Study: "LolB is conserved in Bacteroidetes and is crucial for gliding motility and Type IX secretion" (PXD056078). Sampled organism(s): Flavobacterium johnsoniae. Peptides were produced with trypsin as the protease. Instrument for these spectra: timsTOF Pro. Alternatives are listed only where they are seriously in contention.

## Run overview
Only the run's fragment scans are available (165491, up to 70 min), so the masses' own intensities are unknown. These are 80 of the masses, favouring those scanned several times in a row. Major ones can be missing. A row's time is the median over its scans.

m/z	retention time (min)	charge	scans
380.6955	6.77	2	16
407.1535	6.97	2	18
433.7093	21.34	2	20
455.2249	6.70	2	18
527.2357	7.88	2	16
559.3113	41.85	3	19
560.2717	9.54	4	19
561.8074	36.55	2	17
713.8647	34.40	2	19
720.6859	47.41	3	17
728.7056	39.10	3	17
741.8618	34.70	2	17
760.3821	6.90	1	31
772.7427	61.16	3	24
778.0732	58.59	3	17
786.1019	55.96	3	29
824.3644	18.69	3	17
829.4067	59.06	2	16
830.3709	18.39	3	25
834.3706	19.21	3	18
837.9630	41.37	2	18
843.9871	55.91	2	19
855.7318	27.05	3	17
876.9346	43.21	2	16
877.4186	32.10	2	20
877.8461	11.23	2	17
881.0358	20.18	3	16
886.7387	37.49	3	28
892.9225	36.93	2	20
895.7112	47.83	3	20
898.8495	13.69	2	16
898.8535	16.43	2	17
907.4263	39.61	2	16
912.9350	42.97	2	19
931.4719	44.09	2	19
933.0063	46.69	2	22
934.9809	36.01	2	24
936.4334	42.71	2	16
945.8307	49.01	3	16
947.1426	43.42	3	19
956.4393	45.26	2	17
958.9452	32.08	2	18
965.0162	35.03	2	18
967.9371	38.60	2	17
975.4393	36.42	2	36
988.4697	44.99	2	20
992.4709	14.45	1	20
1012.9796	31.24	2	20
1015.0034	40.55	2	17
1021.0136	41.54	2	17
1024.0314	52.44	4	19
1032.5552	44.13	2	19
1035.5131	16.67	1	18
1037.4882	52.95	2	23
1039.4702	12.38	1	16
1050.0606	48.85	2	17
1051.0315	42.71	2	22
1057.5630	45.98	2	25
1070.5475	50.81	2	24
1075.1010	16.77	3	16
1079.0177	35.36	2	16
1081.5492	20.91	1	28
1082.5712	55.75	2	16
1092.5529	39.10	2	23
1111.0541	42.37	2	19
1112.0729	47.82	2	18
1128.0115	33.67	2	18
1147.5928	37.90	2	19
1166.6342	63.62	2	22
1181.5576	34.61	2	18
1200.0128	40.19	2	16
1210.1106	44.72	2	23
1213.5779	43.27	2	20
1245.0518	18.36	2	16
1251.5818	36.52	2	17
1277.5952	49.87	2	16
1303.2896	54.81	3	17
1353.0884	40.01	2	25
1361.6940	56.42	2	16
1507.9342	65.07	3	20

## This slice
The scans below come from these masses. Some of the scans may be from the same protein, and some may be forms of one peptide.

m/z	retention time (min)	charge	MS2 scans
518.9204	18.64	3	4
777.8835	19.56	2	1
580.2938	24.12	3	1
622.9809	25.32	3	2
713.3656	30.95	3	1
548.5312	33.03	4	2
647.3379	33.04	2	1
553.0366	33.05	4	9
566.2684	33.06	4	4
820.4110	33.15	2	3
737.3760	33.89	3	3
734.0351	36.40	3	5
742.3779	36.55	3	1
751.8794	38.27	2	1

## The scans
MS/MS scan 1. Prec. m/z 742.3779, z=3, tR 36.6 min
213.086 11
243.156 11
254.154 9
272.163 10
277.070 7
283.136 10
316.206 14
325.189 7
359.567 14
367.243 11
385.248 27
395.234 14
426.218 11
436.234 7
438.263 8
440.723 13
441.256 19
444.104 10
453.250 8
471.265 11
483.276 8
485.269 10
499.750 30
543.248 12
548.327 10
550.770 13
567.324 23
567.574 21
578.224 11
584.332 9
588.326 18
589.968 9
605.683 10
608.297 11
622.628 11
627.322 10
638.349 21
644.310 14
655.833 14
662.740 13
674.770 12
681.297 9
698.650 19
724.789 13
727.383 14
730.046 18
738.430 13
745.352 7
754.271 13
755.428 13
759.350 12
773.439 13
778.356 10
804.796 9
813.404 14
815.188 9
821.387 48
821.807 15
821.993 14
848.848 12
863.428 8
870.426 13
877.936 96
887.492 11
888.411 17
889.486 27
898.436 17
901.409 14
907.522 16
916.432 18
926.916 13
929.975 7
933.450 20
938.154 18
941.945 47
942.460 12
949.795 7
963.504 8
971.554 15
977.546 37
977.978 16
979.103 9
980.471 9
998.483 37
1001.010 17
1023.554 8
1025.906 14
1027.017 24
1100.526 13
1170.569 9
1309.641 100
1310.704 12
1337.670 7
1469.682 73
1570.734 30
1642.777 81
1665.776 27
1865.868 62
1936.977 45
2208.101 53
Matched peaks:
254.15 b3-H2O
272.16 b3
325.19 b4-H2O
453.25 b5-H2O
471.27 b5
499.75 y8^2
567.32 b6-NH3
584.33 b6
588.33 y4
638.35 b7-NH3
821.39 y14^2
877.94 y15^2
898.44 b9-H2O
933.45 y16-NH3^2
980.47 y8-H2O
998.48 y8
1027.02 y18^2
1309.64 y11
1469.68 y12
1570.73 y13
1865.87 y16-NH3
Candidate sequences:
1) ATVAQIATC(+57.02)PITGEAH(+15.99)LYHR [0.35]
Source protein: Large ribosomal subunit protein bL32 (rpmF, A5FM90), if the peptide is right

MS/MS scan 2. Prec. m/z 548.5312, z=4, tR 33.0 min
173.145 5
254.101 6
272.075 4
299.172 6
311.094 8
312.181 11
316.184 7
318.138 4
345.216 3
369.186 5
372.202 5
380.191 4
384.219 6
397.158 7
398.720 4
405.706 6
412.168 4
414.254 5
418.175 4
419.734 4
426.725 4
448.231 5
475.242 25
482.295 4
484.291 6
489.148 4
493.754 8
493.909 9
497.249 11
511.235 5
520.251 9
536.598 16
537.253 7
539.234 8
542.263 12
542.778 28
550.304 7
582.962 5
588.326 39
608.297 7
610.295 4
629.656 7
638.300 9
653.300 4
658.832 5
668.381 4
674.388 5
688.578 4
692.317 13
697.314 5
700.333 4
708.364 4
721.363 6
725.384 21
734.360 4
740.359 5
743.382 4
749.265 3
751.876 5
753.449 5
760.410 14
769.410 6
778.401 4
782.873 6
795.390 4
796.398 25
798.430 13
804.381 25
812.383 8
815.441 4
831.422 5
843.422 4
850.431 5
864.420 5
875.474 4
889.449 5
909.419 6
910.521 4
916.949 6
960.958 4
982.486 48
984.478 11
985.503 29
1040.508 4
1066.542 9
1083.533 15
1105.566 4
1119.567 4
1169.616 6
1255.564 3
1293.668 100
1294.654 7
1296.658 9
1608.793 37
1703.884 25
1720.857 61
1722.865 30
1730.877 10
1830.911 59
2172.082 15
Matched peaks:
299.17 internal VAQ
312.18 y2
412.17 internal AT(-18.01)C(+57.02)P
475.24 y3
536.60 y14^3
588.33 y4
708.36 y5-NH3
725.38 y5
795.39 y14-H2O^2
850.43 b17-NH3^2
982.49 y8
1083.53 y9
1293.67 y11
1720.86 y15
1830.91 y16-H2O
Candidate sequences:
1) ATVAQIAT(-18.01)C(+57.02)PITGEAHLYHR [0.80]
2) AT(-18.01)VAQIATC(+57.02)PITGEAHLYHR [0.05]
Source protein: Large ribosomal subunit protein bL32 (rpmF, A5FM90)

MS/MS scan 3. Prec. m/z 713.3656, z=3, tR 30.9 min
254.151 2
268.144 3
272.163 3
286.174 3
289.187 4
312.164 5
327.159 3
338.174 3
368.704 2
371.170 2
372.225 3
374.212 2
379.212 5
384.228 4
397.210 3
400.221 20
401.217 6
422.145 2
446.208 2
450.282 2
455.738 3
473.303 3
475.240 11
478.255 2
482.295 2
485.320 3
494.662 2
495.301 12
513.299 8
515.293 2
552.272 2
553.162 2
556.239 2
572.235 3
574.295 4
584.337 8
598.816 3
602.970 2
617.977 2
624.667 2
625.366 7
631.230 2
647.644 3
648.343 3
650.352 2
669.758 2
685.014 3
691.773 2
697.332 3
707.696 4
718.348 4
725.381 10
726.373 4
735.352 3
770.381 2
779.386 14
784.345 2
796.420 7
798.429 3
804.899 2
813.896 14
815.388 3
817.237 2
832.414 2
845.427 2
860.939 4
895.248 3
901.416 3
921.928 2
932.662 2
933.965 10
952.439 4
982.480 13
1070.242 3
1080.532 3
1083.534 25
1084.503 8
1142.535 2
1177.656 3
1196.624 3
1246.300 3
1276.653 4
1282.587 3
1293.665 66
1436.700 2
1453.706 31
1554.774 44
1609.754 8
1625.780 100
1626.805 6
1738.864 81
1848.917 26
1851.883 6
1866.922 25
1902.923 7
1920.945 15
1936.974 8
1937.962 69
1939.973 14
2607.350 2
Matched peaks:
254.15 b3-H2O
272.16 b3
286.17 internal IAT
372.23 a4
400.22 b4
446.21 internal IATC(+57.02)
475.24 y3
495.30 b5-H2O
513.30 b5
584.34 b6
598.82 y10^2
707.70 precursor-NH3^3
718.35 y12-H2O^2
725.38 y5
779.39 y6-NH3
796.42 y6
832.41 b16^2
845.43 b8
860.94 y15-H2O^2
933.97 y16^2
982.48 y8
1083.53 y9
1196.62 y10
1276.65 y11-NH3
1293.67 y11
1453.71 y12
1554.77 y13
1625.78 y14
1738.86 y15
1848.92 y16-H2O
1866.92 y16
1920.95 y17-NH3
1937.96 y17
Candidate sequences:
1) TVAQIATC(+57.02)PITGEAHLYHR [0.99]
Source protein: Large ribosomal subunit protein bL32 (rpmF, A5FM90)

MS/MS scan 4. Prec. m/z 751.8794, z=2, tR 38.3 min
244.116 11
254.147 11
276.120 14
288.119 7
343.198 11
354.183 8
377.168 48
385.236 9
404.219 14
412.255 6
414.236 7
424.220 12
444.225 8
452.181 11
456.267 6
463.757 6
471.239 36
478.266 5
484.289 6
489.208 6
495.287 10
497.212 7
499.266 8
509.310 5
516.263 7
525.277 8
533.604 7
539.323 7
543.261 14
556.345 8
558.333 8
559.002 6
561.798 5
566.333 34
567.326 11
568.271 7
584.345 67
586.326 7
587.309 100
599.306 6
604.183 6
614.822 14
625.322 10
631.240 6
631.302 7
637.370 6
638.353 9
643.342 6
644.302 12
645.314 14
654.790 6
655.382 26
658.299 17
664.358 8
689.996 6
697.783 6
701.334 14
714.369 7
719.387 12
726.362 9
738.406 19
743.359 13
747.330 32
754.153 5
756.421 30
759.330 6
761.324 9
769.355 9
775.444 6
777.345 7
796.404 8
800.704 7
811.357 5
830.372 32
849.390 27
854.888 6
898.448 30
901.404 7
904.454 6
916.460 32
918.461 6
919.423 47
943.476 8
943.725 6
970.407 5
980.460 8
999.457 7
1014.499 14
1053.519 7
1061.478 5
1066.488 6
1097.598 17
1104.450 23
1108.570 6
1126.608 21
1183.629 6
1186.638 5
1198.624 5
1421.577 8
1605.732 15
Matched peaks:
254.15 b3-H2O
276.12 y3
288.12 internal TGE
343.20 b4
377.17 y4
412.26 internal VAQI
414.24 internal QIAT
556.35 a6
566.33 b6-H2O
584.35 b6
587.31 y6
637.37 b7-H2O
638.35 b7-NH3
655.38 b7
738.41 b8-H2O
743.36 precursor-NH3^2
747.33 y7
756.42 b8
830.37 y8-H2O
898.45 b9-H2O
901.40 y9-H2O
916.46 b9
919.42 y9
1014.50 y10-H2O
1108.57 b11-H2O
1126.61 b11
Candidate sequences:
1) ATVAQIATC(+57.02)PITGEA [0.99]
Source protein: Large ribosomal subunit protein bL32 (rpmF, A5FM90)

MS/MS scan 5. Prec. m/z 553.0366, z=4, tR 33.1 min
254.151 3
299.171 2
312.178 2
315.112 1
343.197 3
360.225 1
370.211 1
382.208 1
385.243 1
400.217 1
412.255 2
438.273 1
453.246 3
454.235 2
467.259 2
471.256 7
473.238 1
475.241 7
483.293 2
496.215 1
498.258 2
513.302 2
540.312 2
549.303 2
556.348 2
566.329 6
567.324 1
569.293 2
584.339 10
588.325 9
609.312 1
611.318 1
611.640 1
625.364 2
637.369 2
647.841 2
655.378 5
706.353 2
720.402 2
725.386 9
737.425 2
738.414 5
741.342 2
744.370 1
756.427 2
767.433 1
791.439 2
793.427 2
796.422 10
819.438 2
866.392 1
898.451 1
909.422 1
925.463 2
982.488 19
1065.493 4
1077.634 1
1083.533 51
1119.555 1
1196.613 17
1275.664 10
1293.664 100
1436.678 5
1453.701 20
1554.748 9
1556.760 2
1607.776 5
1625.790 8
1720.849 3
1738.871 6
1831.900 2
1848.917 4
Relative to scan 3, this peptide measures about 71.04 Da heavier. Recurring here: scan 3's y8, y9, y10, y11, y12, y13, y14 and y15. Moved by the same mass: that scan's b3 to 343.20 (b4 here), b4 to 471.26 (b5 here), b5 to 584.34 (b6 here), b6 to 655.38 (b7 here).
Matched peaks:
254.15 b3-H2O
299.17 internal VAQ
312.18 y2
343.20 b4
400.22 internal TVAQ
412.26 internal VAQI
453.25 b5-H2O
471.26 b5
475.24 y3
498.26 internal PITGE
556.35 a6
566.33 b6-H2O
569.29 internal PITGEA
584.34 b6
588.33 y4
637.37 b7-H2O
655.38 b7
725.39 y5
738.41 b8-H2O
756.43 b8
796.42 y6
898.45 b9-H2O
925.46 y7
982.49 y8
1083.53 y9
1196.61 y10
1275.66 y11-H2O
1293.66 y11
1436.68 y12-NH3
1453.70 y12
1554.75 y13
1607.78 y14-H2O
1625.79 y14
1720.85 y15-H2O
1738.87 y15
1848.92 y16-H2O
Candidate sequences:
1) ATVAQIATC(+57.02)PITGEAHLYHR [0.99]
Source protein: Large ribosomal subunit protein bL32 (rpmF, A5FM90)

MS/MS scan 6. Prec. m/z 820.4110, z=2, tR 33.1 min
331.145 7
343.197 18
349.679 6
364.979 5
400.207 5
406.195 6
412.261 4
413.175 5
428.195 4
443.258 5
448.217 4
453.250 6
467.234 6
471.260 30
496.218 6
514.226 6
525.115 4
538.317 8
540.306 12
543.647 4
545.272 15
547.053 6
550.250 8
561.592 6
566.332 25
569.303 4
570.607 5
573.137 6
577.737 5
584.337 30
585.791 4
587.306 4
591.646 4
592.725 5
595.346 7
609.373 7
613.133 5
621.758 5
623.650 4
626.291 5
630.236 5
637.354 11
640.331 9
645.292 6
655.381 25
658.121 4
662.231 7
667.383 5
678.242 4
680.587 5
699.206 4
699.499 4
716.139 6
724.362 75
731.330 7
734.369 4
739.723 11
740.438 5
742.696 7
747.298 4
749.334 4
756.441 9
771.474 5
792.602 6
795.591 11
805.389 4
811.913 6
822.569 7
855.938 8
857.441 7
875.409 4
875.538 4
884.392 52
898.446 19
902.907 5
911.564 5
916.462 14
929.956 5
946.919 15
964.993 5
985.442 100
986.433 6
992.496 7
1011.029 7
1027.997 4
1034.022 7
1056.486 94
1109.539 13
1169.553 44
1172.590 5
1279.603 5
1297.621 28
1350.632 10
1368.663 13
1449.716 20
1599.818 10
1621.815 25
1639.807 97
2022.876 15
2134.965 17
Compared with scan 4, this peptide measures about 137.06 Da heavier. Recurring here: that scan's b4, b6, b7 and b9. Shifted by that mass: scan 4's y3 to 413.18 (y4 here), y4 to 514.23 (y5 here), y6 to 724.36 (y7 here), y7 to 884.39 (y8 here), y9 to 1056.49 (y10 here).
Matched peaks:
343.20 b4
413.18 y4
443.26 a5
453.25 b5-H2O
471.26 b5
496.22 y5-H2O
514.23 y5
566.33 b6-H2O
584.34 b6
655.38 b7
724.36 y7
734.37 y14^2
884.39 y8
898.45 b9-H2O
916.46 b9
985.44 y9
1056.49 y10
1169.55 y11
1279.60 y12-H2O
1297.62 y12
1350.63 y13-H2O
1368.66 y13
1449.72 y14-H2O
1639.81 precursor
Candidate sequences:
1) ATVAQIATC(+57.02)PITGEAH [0.99]
Source protein: Large ribosomal subunit protein bL32 (rpmF, A5FM90)

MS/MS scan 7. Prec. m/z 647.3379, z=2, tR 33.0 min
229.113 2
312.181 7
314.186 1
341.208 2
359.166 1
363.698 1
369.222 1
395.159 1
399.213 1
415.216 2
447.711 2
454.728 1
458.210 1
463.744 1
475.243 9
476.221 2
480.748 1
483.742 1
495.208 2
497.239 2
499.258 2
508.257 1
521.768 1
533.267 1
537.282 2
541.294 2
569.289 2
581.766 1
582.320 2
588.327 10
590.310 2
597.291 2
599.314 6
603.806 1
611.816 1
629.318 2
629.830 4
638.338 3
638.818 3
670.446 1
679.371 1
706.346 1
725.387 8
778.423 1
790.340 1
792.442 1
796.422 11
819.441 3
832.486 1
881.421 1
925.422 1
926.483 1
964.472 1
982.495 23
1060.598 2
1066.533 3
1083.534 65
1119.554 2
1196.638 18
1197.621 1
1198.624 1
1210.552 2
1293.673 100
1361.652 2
Relative to scan 3, the neutral mass is about 844.41 Da lighter. Recurring here: that scan's y3, y5, y6, y9 and y10.
Matched peaks:
312.18 y2
454.73 y7-NH3^2
458.21 y3-NH3
475.24 y3
533.27 y9-H2O^2
569.29 b6
588.33 y4
590.31 y10-NH3^2
638.34 precursor-H2O^2
638.82 precursor-NH3^2
706.35 b7
725.39 y5
796.42 y6
819.44 b8
964.47 b9-H2O
982.50 b9
1083.53 y9
1119.55 b10
1196.64 y10
1293.67 precursor
Candidate sequences:
1) PITGEAHLYHR [0.99]
Source protein: Large ribosomal subunit protein bL32 (rpmF, A5FM90)

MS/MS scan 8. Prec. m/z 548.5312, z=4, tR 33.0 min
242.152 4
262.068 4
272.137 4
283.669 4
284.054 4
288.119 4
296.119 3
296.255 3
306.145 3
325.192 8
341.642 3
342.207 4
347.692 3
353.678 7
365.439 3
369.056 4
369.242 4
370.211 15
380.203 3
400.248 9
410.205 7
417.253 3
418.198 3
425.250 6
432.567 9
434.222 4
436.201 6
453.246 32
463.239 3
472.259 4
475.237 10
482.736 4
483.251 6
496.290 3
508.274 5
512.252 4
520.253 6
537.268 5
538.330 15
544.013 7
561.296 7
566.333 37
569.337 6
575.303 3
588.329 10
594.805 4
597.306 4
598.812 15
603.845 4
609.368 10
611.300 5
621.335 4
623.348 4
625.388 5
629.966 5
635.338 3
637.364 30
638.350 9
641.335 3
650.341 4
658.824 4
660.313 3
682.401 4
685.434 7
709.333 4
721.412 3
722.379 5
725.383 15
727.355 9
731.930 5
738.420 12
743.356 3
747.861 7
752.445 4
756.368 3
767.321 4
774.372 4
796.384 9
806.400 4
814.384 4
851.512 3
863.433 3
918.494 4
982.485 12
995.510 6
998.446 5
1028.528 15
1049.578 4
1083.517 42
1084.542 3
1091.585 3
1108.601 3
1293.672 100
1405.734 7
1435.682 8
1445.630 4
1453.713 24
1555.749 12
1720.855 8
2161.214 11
Against scan 5, the neutral mass is about 18.02 Da lighter. Shared peaks include scan 5's y3, y4, y5, y8, y9, y11 and y12. Shifted by that mass: scan 5's b5 to 453.25, b7 to 637.36, b8 to 738.42.
Matched peaks:
242.15 internal QI
288.12 internal TGE
325.19 b4
425.25 a5
453.25 b5
463.24 y7^2
475.24 y3
482.74 y8-H2O^2
566.33 b6
588.33 y4
598.81 y10^2
637.36 b7
725.38 y5
727.36 y12^2
738.42 b8
982.49 y8
995.51 b10
1083.52 y9
1108.60 b11
1293.67 y11
1435.68 y12-H2O
1453.71 y12
1720.86 y15-H2O
Candidate sequences:
1) AT(-18.01)VAQIATC(+57.02)PITGEAHLYHR [0.80]
Source protein: Large ribosomal subunit protein bL32 (rpmF, A5FM90), if the peptide is right

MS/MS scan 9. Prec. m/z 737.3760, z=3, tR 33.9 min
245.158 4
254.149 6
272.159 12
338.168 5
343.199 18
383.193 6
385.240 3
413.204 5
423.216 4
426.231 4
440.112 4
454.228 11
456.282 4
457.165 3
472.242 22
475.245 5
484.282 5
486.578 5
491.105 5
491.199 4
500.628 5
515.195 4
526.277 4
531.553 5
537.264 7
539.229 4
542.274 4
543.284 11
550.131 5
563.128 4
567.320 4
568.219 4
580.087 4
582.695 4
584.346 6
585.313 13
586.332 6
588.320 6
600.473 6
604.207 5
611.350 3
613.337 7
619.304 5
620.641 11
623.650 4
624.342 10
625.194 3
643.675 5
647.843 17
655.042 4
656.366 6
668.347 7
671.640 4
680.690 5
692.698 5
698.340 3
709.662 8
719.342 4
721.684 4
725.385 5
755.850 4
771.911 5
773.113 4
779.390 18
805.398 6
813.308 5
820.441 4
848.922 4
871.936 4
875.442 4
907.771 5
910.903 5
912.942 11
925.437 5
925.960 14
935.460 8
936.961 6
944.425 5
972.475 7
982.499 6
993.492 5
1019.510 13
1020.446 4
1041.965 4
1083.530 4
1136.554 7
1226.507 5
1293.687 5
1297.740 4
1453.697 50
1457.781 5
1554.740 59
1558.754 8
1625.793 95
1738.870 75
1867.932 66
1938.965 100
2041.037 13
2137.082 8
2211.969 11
Against scan 5, the neutral mass is about 0.99 Da heavier. Recurring here: that scan's y5, y8, y9, y11, y12, y13, y14 and y15. Moved by the same mass: scan 5's b5 to 472.24, b7 to 656.37.
Matched peaks:
254.15 b3-H2O
272.16 b3
343.20 b4
454.23 b5-H2O
472.24 b5
475.25 y3
542.27 y9^2
567.32 b6-H2O
585.31 b6
588.32 y4
656.37 b7
725.39 y5
779.39 y6-NH3
925.44 y16-H2O^2
925.96 y16-NH3^2
982.50 y8
1019.51 y18^2
1083.53 y9
1293.69 y11
1453.70 y12
1554.74 y13
1625.79 y14
1738.87 y15
1867.93 y16
1938.97 y17
Candidate sequences:
1) ATVAQ(+0.98)IATC(+57.02)PITGEAHLYHR [0.98]
Source protein: Large ribosomal subunit protein bL32 (rpmF, A5FM90)

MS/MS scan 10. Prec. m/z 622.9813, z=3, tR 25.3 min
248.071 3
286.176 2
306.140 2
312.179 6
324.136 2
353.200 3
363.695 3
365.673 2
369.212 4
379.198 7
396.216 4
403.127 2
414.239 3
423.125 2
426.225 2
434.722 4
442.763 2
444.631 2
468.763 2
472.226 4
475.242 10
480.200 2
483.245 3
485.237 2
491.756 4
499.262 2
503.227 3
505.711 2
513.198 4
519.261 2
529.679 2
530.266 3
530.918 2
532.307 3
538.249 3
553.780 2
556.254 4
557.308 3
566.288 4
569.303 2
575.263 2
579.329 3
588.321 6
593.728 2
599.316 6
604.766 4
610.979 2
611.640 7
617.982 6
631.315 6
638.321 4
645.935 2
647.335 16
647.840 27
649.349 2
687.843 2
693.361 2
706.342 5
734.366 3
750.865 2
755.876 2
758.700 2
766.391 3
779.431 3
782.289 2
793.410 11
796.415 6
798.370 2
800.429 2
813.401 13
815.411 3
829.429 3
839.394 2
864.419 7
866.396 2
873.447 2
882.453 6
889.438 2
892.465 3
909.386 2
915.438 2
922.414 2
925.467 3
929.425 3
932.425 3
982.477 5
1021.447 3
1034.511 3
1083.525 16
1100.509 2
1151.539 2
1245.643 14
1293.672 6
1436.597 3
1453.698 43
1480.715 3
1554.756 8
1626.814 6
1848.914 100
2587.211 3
Against scan 3, this peptide measures about 271.15 Da lighter. Recurring here: scan 3's y3, y6, y8, y9, y11, y12 and y13. Moved by the same mass: scan 3's y10 to 925.47 (y7 here).
Matched peaks:
286.18 internal IAT
312.18 y2
369.21 internal PITG
414.24 b4
472.23 internal TC(+57.02)PI
475.24 y3
491.76 y8^2
556.25 b5-H2O
588.32 y4
631.32 b12-H2O^2
638.32 y11-H2O^2
647.34 y11^2
687.84 b13-H2O^2
766.39 b7-H2O
796.42 y6
813.40 y14^2
925.47 y7
982.48 y8
1083.53 y9
1293.67 y11
1453.70 y12
1554.76 y13
Candidate sequences:
1) QIATC(+57.02)PITGEAHLYHR [0.99]
Source protein: Large ribosomal subunit protein bL32 (rpmF, A5FM90)

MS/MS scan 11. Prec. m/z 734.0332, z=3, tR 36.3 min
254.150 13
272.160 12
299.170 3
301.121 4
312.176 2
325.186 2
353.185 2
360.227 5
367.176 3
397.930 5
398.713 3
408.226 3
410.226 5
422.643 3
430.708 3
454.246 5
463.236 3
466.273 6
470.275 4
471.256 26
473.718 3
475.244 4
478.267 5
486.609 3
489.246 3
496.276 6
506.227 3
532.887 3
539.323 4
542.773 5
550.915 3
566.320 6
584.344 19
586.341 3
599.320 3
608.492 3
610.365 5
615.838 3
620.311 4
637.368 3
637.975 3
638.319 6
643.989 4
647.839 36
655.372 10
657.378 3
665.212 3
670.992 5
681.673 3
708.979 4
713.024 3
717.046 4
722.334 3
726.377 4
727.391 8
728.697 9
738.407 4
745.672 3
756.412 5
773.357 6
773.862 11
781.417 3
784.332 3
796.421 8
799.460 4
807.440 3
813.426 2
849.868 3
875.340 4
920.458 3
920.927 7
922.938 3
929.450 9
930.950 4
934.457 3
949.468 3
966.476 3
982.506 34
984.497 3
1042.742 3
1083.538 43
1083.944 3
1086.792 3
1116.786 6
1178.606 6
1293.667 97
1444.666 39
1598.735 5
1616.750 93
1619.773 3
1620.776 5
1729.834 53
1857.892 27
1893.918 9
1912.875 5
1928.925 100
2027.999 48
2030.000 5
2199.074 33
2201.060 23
Relative to scan 5, this peptide measures about 9.04 Da lighter. The peaks in common include scan 5's b5, b6, b7, y2, y3, y6, y9 and y11. Moved by the same mass: that scan's y12 to 1444.67, y14 to 1616.75, y15 to 1729.83.
Matched peaks:
254.15 b3-H2O
272.16 b3
299.17 internal VAQ
312.18 y2
325.19 b4-H2O
398.71 y6^2
463.24 y7^2
471.26 b5
475.24 y3
584.34 b6
637.37 b7-H2O
655.37 b7
738.41 b8-H2O
773.36 y13^2
773.86 y13^2+i
796.42 y6
920.93 y16-NH3^2
929.45 y16^2
1083.54 y9
1178.61 y10-H2O
1293.67 y11
1444.67 y12
1598.74 y14-H2O
1616.75 y14
1729.83 y15
1857.89 y16
1928.93 y17
2028.00 y18
Candidate sequences:
1) ATVAQIATC(+47.98)PITGEAHLYHR [0.90]
Source protein: Large ribosomal subunit protein bL32 (rpmF, A5FM90)

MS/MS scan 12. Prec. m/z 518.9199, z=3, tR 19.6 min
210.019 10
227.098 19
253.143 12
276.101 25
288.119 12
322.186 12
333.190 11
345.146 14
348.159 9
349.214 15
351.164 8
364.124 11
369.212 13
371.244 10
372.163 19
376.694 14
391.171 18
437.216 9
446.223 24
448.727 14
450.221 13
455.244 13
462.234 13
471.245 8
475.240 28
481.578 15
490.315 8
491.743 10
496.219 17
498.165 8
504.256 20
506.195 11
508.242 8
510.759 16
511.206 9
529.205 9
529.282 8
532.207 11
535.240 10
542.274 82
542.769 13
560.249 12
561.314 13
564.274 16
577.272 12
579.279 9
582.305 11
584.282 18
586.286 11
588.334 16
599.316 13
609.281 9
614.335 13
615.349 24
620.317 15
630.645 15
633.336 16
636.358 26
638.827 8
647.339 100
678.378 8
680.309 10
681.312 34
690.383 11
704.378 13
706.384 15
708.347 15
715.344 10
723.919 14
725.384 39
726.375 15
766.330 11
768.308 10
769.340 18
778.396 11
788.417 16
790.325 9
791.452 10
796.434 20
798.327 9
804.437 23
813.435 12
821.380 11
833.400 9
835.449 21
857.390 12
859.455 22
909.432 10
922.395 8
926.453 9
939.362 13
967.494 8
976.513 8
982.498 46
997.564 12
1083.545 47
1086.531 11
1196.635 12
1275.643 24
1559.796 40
Relative to scan 7, this peptide measures about 261.08 Da heavier. Shared peaks include scan 7's y3, y4, y5, y6, y9 and y10.
Matched peaks:
288.12 internal TGE
475.24 y3
491.74 y8^2
542.27 y9^2
588.33 y4
638.83 y11-NH3^2
647.34 y11^2
708.35 y5-NH3
725.38 y5
796.43 y6
982.50 y8
1083.55 y9
1196.64 y10
1275.64 y11-H2O
Candidate sequences:
1) TC(+57.02)PITGEAHLYHR [0.99]
Source protein: Large ribosomal subunit protein bL32 (rpmF, A5FM90)

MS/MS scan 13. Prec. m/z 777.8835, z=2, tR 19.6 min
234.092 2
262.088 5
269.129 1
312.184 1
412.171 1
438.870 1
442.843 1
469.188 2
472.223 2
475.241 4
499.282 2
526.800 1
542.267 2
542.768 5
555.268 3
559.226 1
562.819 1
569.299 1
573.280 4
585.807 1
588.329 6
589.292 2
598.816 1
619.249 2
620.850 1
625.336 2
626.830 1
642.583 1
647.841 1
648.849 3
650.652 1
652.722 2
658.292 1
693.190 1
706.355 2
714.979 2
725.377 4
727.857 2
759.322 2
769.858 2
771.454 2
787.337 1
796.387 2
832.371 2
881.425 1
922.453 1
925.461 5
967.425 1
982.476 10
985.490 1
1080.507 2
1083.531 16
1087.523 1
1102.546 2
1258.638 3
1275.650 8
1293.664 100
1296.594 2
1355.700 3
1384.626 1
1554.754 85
Same neutral mass as scan 12, in a different charge state and at about the same time. Recurring here: scan 12's y3, y4, y5, y8, y9 and y9^2.
Matched peaks:
234.09 a2
262.09 b2
312.18 y2
472.22 b4
475.24 y3
542.27 y9^2
555.27 b5-H2O
573.28 b5
588.33 y4
598.82 y10^2
725.38 y5
759.32 b7
925.46 y7
967.43 b9
982.48 y8
1080.51 b10
1083.53 y9
1275.65 y11-H2O
1293.66 y11
1554.75 precursor
Candidate sequences:
1) TC(+57.02)PITGEAHLYHR [0.99]
Source protein: Large ribosomal subunit protein bL32 (rpmF, A5FM90)

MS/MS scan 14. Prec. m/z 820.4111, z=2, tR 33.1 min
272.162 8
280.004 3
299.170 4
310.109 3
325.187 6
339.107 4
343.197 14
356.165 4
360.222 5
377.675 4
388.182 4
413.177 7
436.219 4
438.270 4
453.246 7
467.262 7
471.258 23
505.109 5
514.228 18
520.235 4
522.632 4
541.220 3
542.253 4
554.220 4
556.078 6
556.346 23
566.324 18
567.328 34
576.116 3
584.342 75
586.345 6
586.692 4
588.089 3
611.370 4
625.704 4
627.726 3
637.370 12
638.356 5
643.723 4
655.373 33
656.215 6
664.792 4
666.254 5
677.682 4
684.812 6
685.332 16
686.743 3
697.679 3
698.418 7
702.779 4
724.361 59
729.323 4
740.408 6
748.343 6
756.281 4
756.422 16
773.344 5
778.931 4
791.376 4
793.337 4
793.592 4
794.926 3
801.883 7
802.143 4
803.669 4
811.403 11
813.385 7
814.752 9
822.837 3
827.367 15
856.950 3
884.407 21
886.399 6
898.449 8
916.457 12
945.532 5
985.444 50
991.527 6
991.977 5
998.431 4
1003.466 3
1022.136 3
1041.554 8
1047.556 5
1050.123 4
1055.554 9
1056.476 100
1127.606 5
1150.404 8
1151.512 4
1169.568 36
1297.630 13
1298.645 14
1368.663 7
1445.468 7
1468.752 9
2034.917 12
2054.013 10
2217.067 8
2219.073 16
The same precursor as scan 6 and at about the same time. Recurring here: scan 6's y5, y7, y8, y9, y10, y11, y12 and y13.
Matched peaks:
272.16 b3
299.17 internal VAQ
325.19 b4-H2O
343.20 b4
413.18 y4
453.25 b5-H2O
471.26 b5
514.23 y5
556.35 a6
566.32 b6-H2O
584.34 b6
637.37 b7-H2O
638.36 b7-NH3
655.37 b7
724.36 y7
756.42 b8
811.40 precursor-H2O^2
884.41 y8
898.45 b9-H2O
916.46 b9
985.44 y9
1056.48 y10
1169.57 y11
1297.63 y12
1368.66 y13
Candidate sequences:
1) ATVAQIATC(+57.02)PITGEAH [0.99]
Source protein: Large ribosomal subunit protein bL32 (rpmF, A5FM90)

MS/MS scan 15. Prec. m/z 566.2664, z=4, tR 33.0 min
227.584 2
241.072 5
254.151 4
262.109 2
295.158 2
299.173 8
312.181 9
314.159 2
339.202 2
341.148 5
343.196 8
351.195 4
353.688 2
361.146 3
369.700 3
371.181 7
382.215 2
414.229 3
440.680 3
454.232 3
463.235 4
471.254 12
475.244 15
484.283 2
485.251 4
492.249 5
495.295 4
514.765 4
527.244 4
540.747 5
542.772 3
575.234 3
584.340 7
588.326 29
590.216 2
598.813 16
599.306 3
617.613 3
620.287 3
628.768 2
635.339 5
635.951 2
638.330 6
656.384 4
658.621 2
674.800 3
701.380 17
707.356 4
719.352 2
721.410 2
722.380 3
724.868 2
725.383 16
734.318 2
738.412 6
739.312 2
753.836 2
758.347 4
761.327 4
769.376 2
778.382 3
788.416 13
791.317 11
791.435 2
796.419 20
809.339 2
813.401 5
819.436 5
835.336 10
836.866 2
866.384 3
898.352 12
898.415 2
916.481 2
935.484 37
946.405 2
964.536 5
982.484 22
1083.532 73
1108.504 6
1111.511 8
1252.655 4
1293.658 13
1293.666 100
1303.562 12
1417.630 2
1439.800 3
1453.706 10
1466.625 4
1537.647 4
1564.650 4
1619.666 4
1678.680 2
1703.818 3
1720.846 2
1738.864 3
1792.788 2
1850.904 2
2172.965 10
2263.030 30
Matched peaks: -
Candidate sequences: no reliable match

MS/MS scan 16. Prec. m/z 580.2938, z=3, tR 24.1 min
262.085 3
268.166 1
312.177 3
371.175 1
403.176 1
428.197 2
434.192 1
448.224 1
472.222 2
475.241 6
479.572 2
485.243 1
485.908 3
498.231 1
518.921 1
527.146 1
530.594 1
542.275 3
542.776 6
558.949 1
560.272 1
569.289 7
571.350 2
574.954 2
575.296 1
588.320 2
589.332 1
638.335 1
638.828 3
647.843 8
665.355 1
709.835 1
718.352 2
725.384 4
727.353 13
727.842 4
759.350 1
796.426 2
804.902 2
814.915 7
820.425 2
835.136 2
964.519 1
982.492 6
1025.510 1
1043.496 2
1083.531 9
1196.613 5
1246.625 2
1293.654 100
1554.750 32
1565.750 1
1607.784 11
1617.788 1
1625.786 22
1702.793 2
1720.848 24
Relative to scan 10, this peptide measures about 128.06 Da lighter. Shared peaks include scan 10's y2, y3, y4, y6, y8, y9, y11 and y13.
Matched peaks:
262.09 internal TC(+57.02)
268.17 b3-H2O
312.18 y2
371.18 internal C(+57.02)PI
428.20 b4-H2O
472.22 internal TC(+57.02)PI
475.24 y3
518.92 y13^3
542.28 y9^2
569.29 internal PITGEA
588.32 y4
638.34 b6-H2O
638.83 y11-NH3^2
718.35 y12-H2O^2
725.38 y5
727.35 y12^2
796.43 y6
982.49 y8
1083.53 y9
1196.61 y10
1246.63 b12-H2O
1293.65 y11
1554.75 y13
1607.78 y14-H2O
1625.79 y14
Candidate sequences:
1) IATC(+57.02)PITGEAHLYHR [0.99]
Source protein: Large ribosomal subunit protein bL32 (rpmF, A5FM90)

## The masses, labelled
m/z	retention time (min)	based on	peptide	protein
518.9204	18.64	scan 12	TC(+57.02)PITGEAHLYHR	rpmF
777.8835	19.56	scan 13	TC(+57.02)PITGEAHLYHR	rpmF
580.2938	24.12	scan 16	IATC(+57.02)PITGEAHLYHR	rpmF
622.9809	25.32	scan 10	QIATC(+57.02)PITGEAHLYHR	rpmF
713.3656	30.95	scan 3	TVAQIATC(+57.02)PITGEAHLYHR	rpmF
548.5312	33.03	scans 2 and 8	AT(-18.01)VAQIATC(+57.02)PITGEAHLYHR (uncertain)	rpmF, if the peptide is right
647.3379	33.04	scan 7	PITGEAHLYHR	rpmF
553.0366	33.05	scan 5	ATVAQIATC(+57.02)PITGEAHLYHR	rpmF
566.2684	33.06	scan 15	unlabelled	-
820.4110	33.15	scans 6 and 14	ATVAQIATC(+57.02)PITGEAH	rpmF
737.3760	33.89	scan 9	ATVAQ(+0.98)IATC(+57.02)PITGEAHLYHR	rpmF
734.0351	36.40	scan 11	ATVAQIATC(+47.98)PITGEAHLYHR	rpmF
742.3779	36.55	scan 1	ATVAQIATC(+57.02)PITGEAH(+15.99)LYHR (only a guess)	rpmF, if the peptide is right
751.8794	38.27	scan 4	ATVAQIATC(+57.02)PITGEA	rpmF

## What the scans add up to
- Scans 2, 3, 4, 5, 6, 7, 9, 10, 11, 12, 13, 14 and 16: 8 peptides of Large ribosomal subunit protein bL32 (rpmF, A5FM90). These scans cover residues 22-41 of its 64 residues. Scans 1 and 8 may belong here too.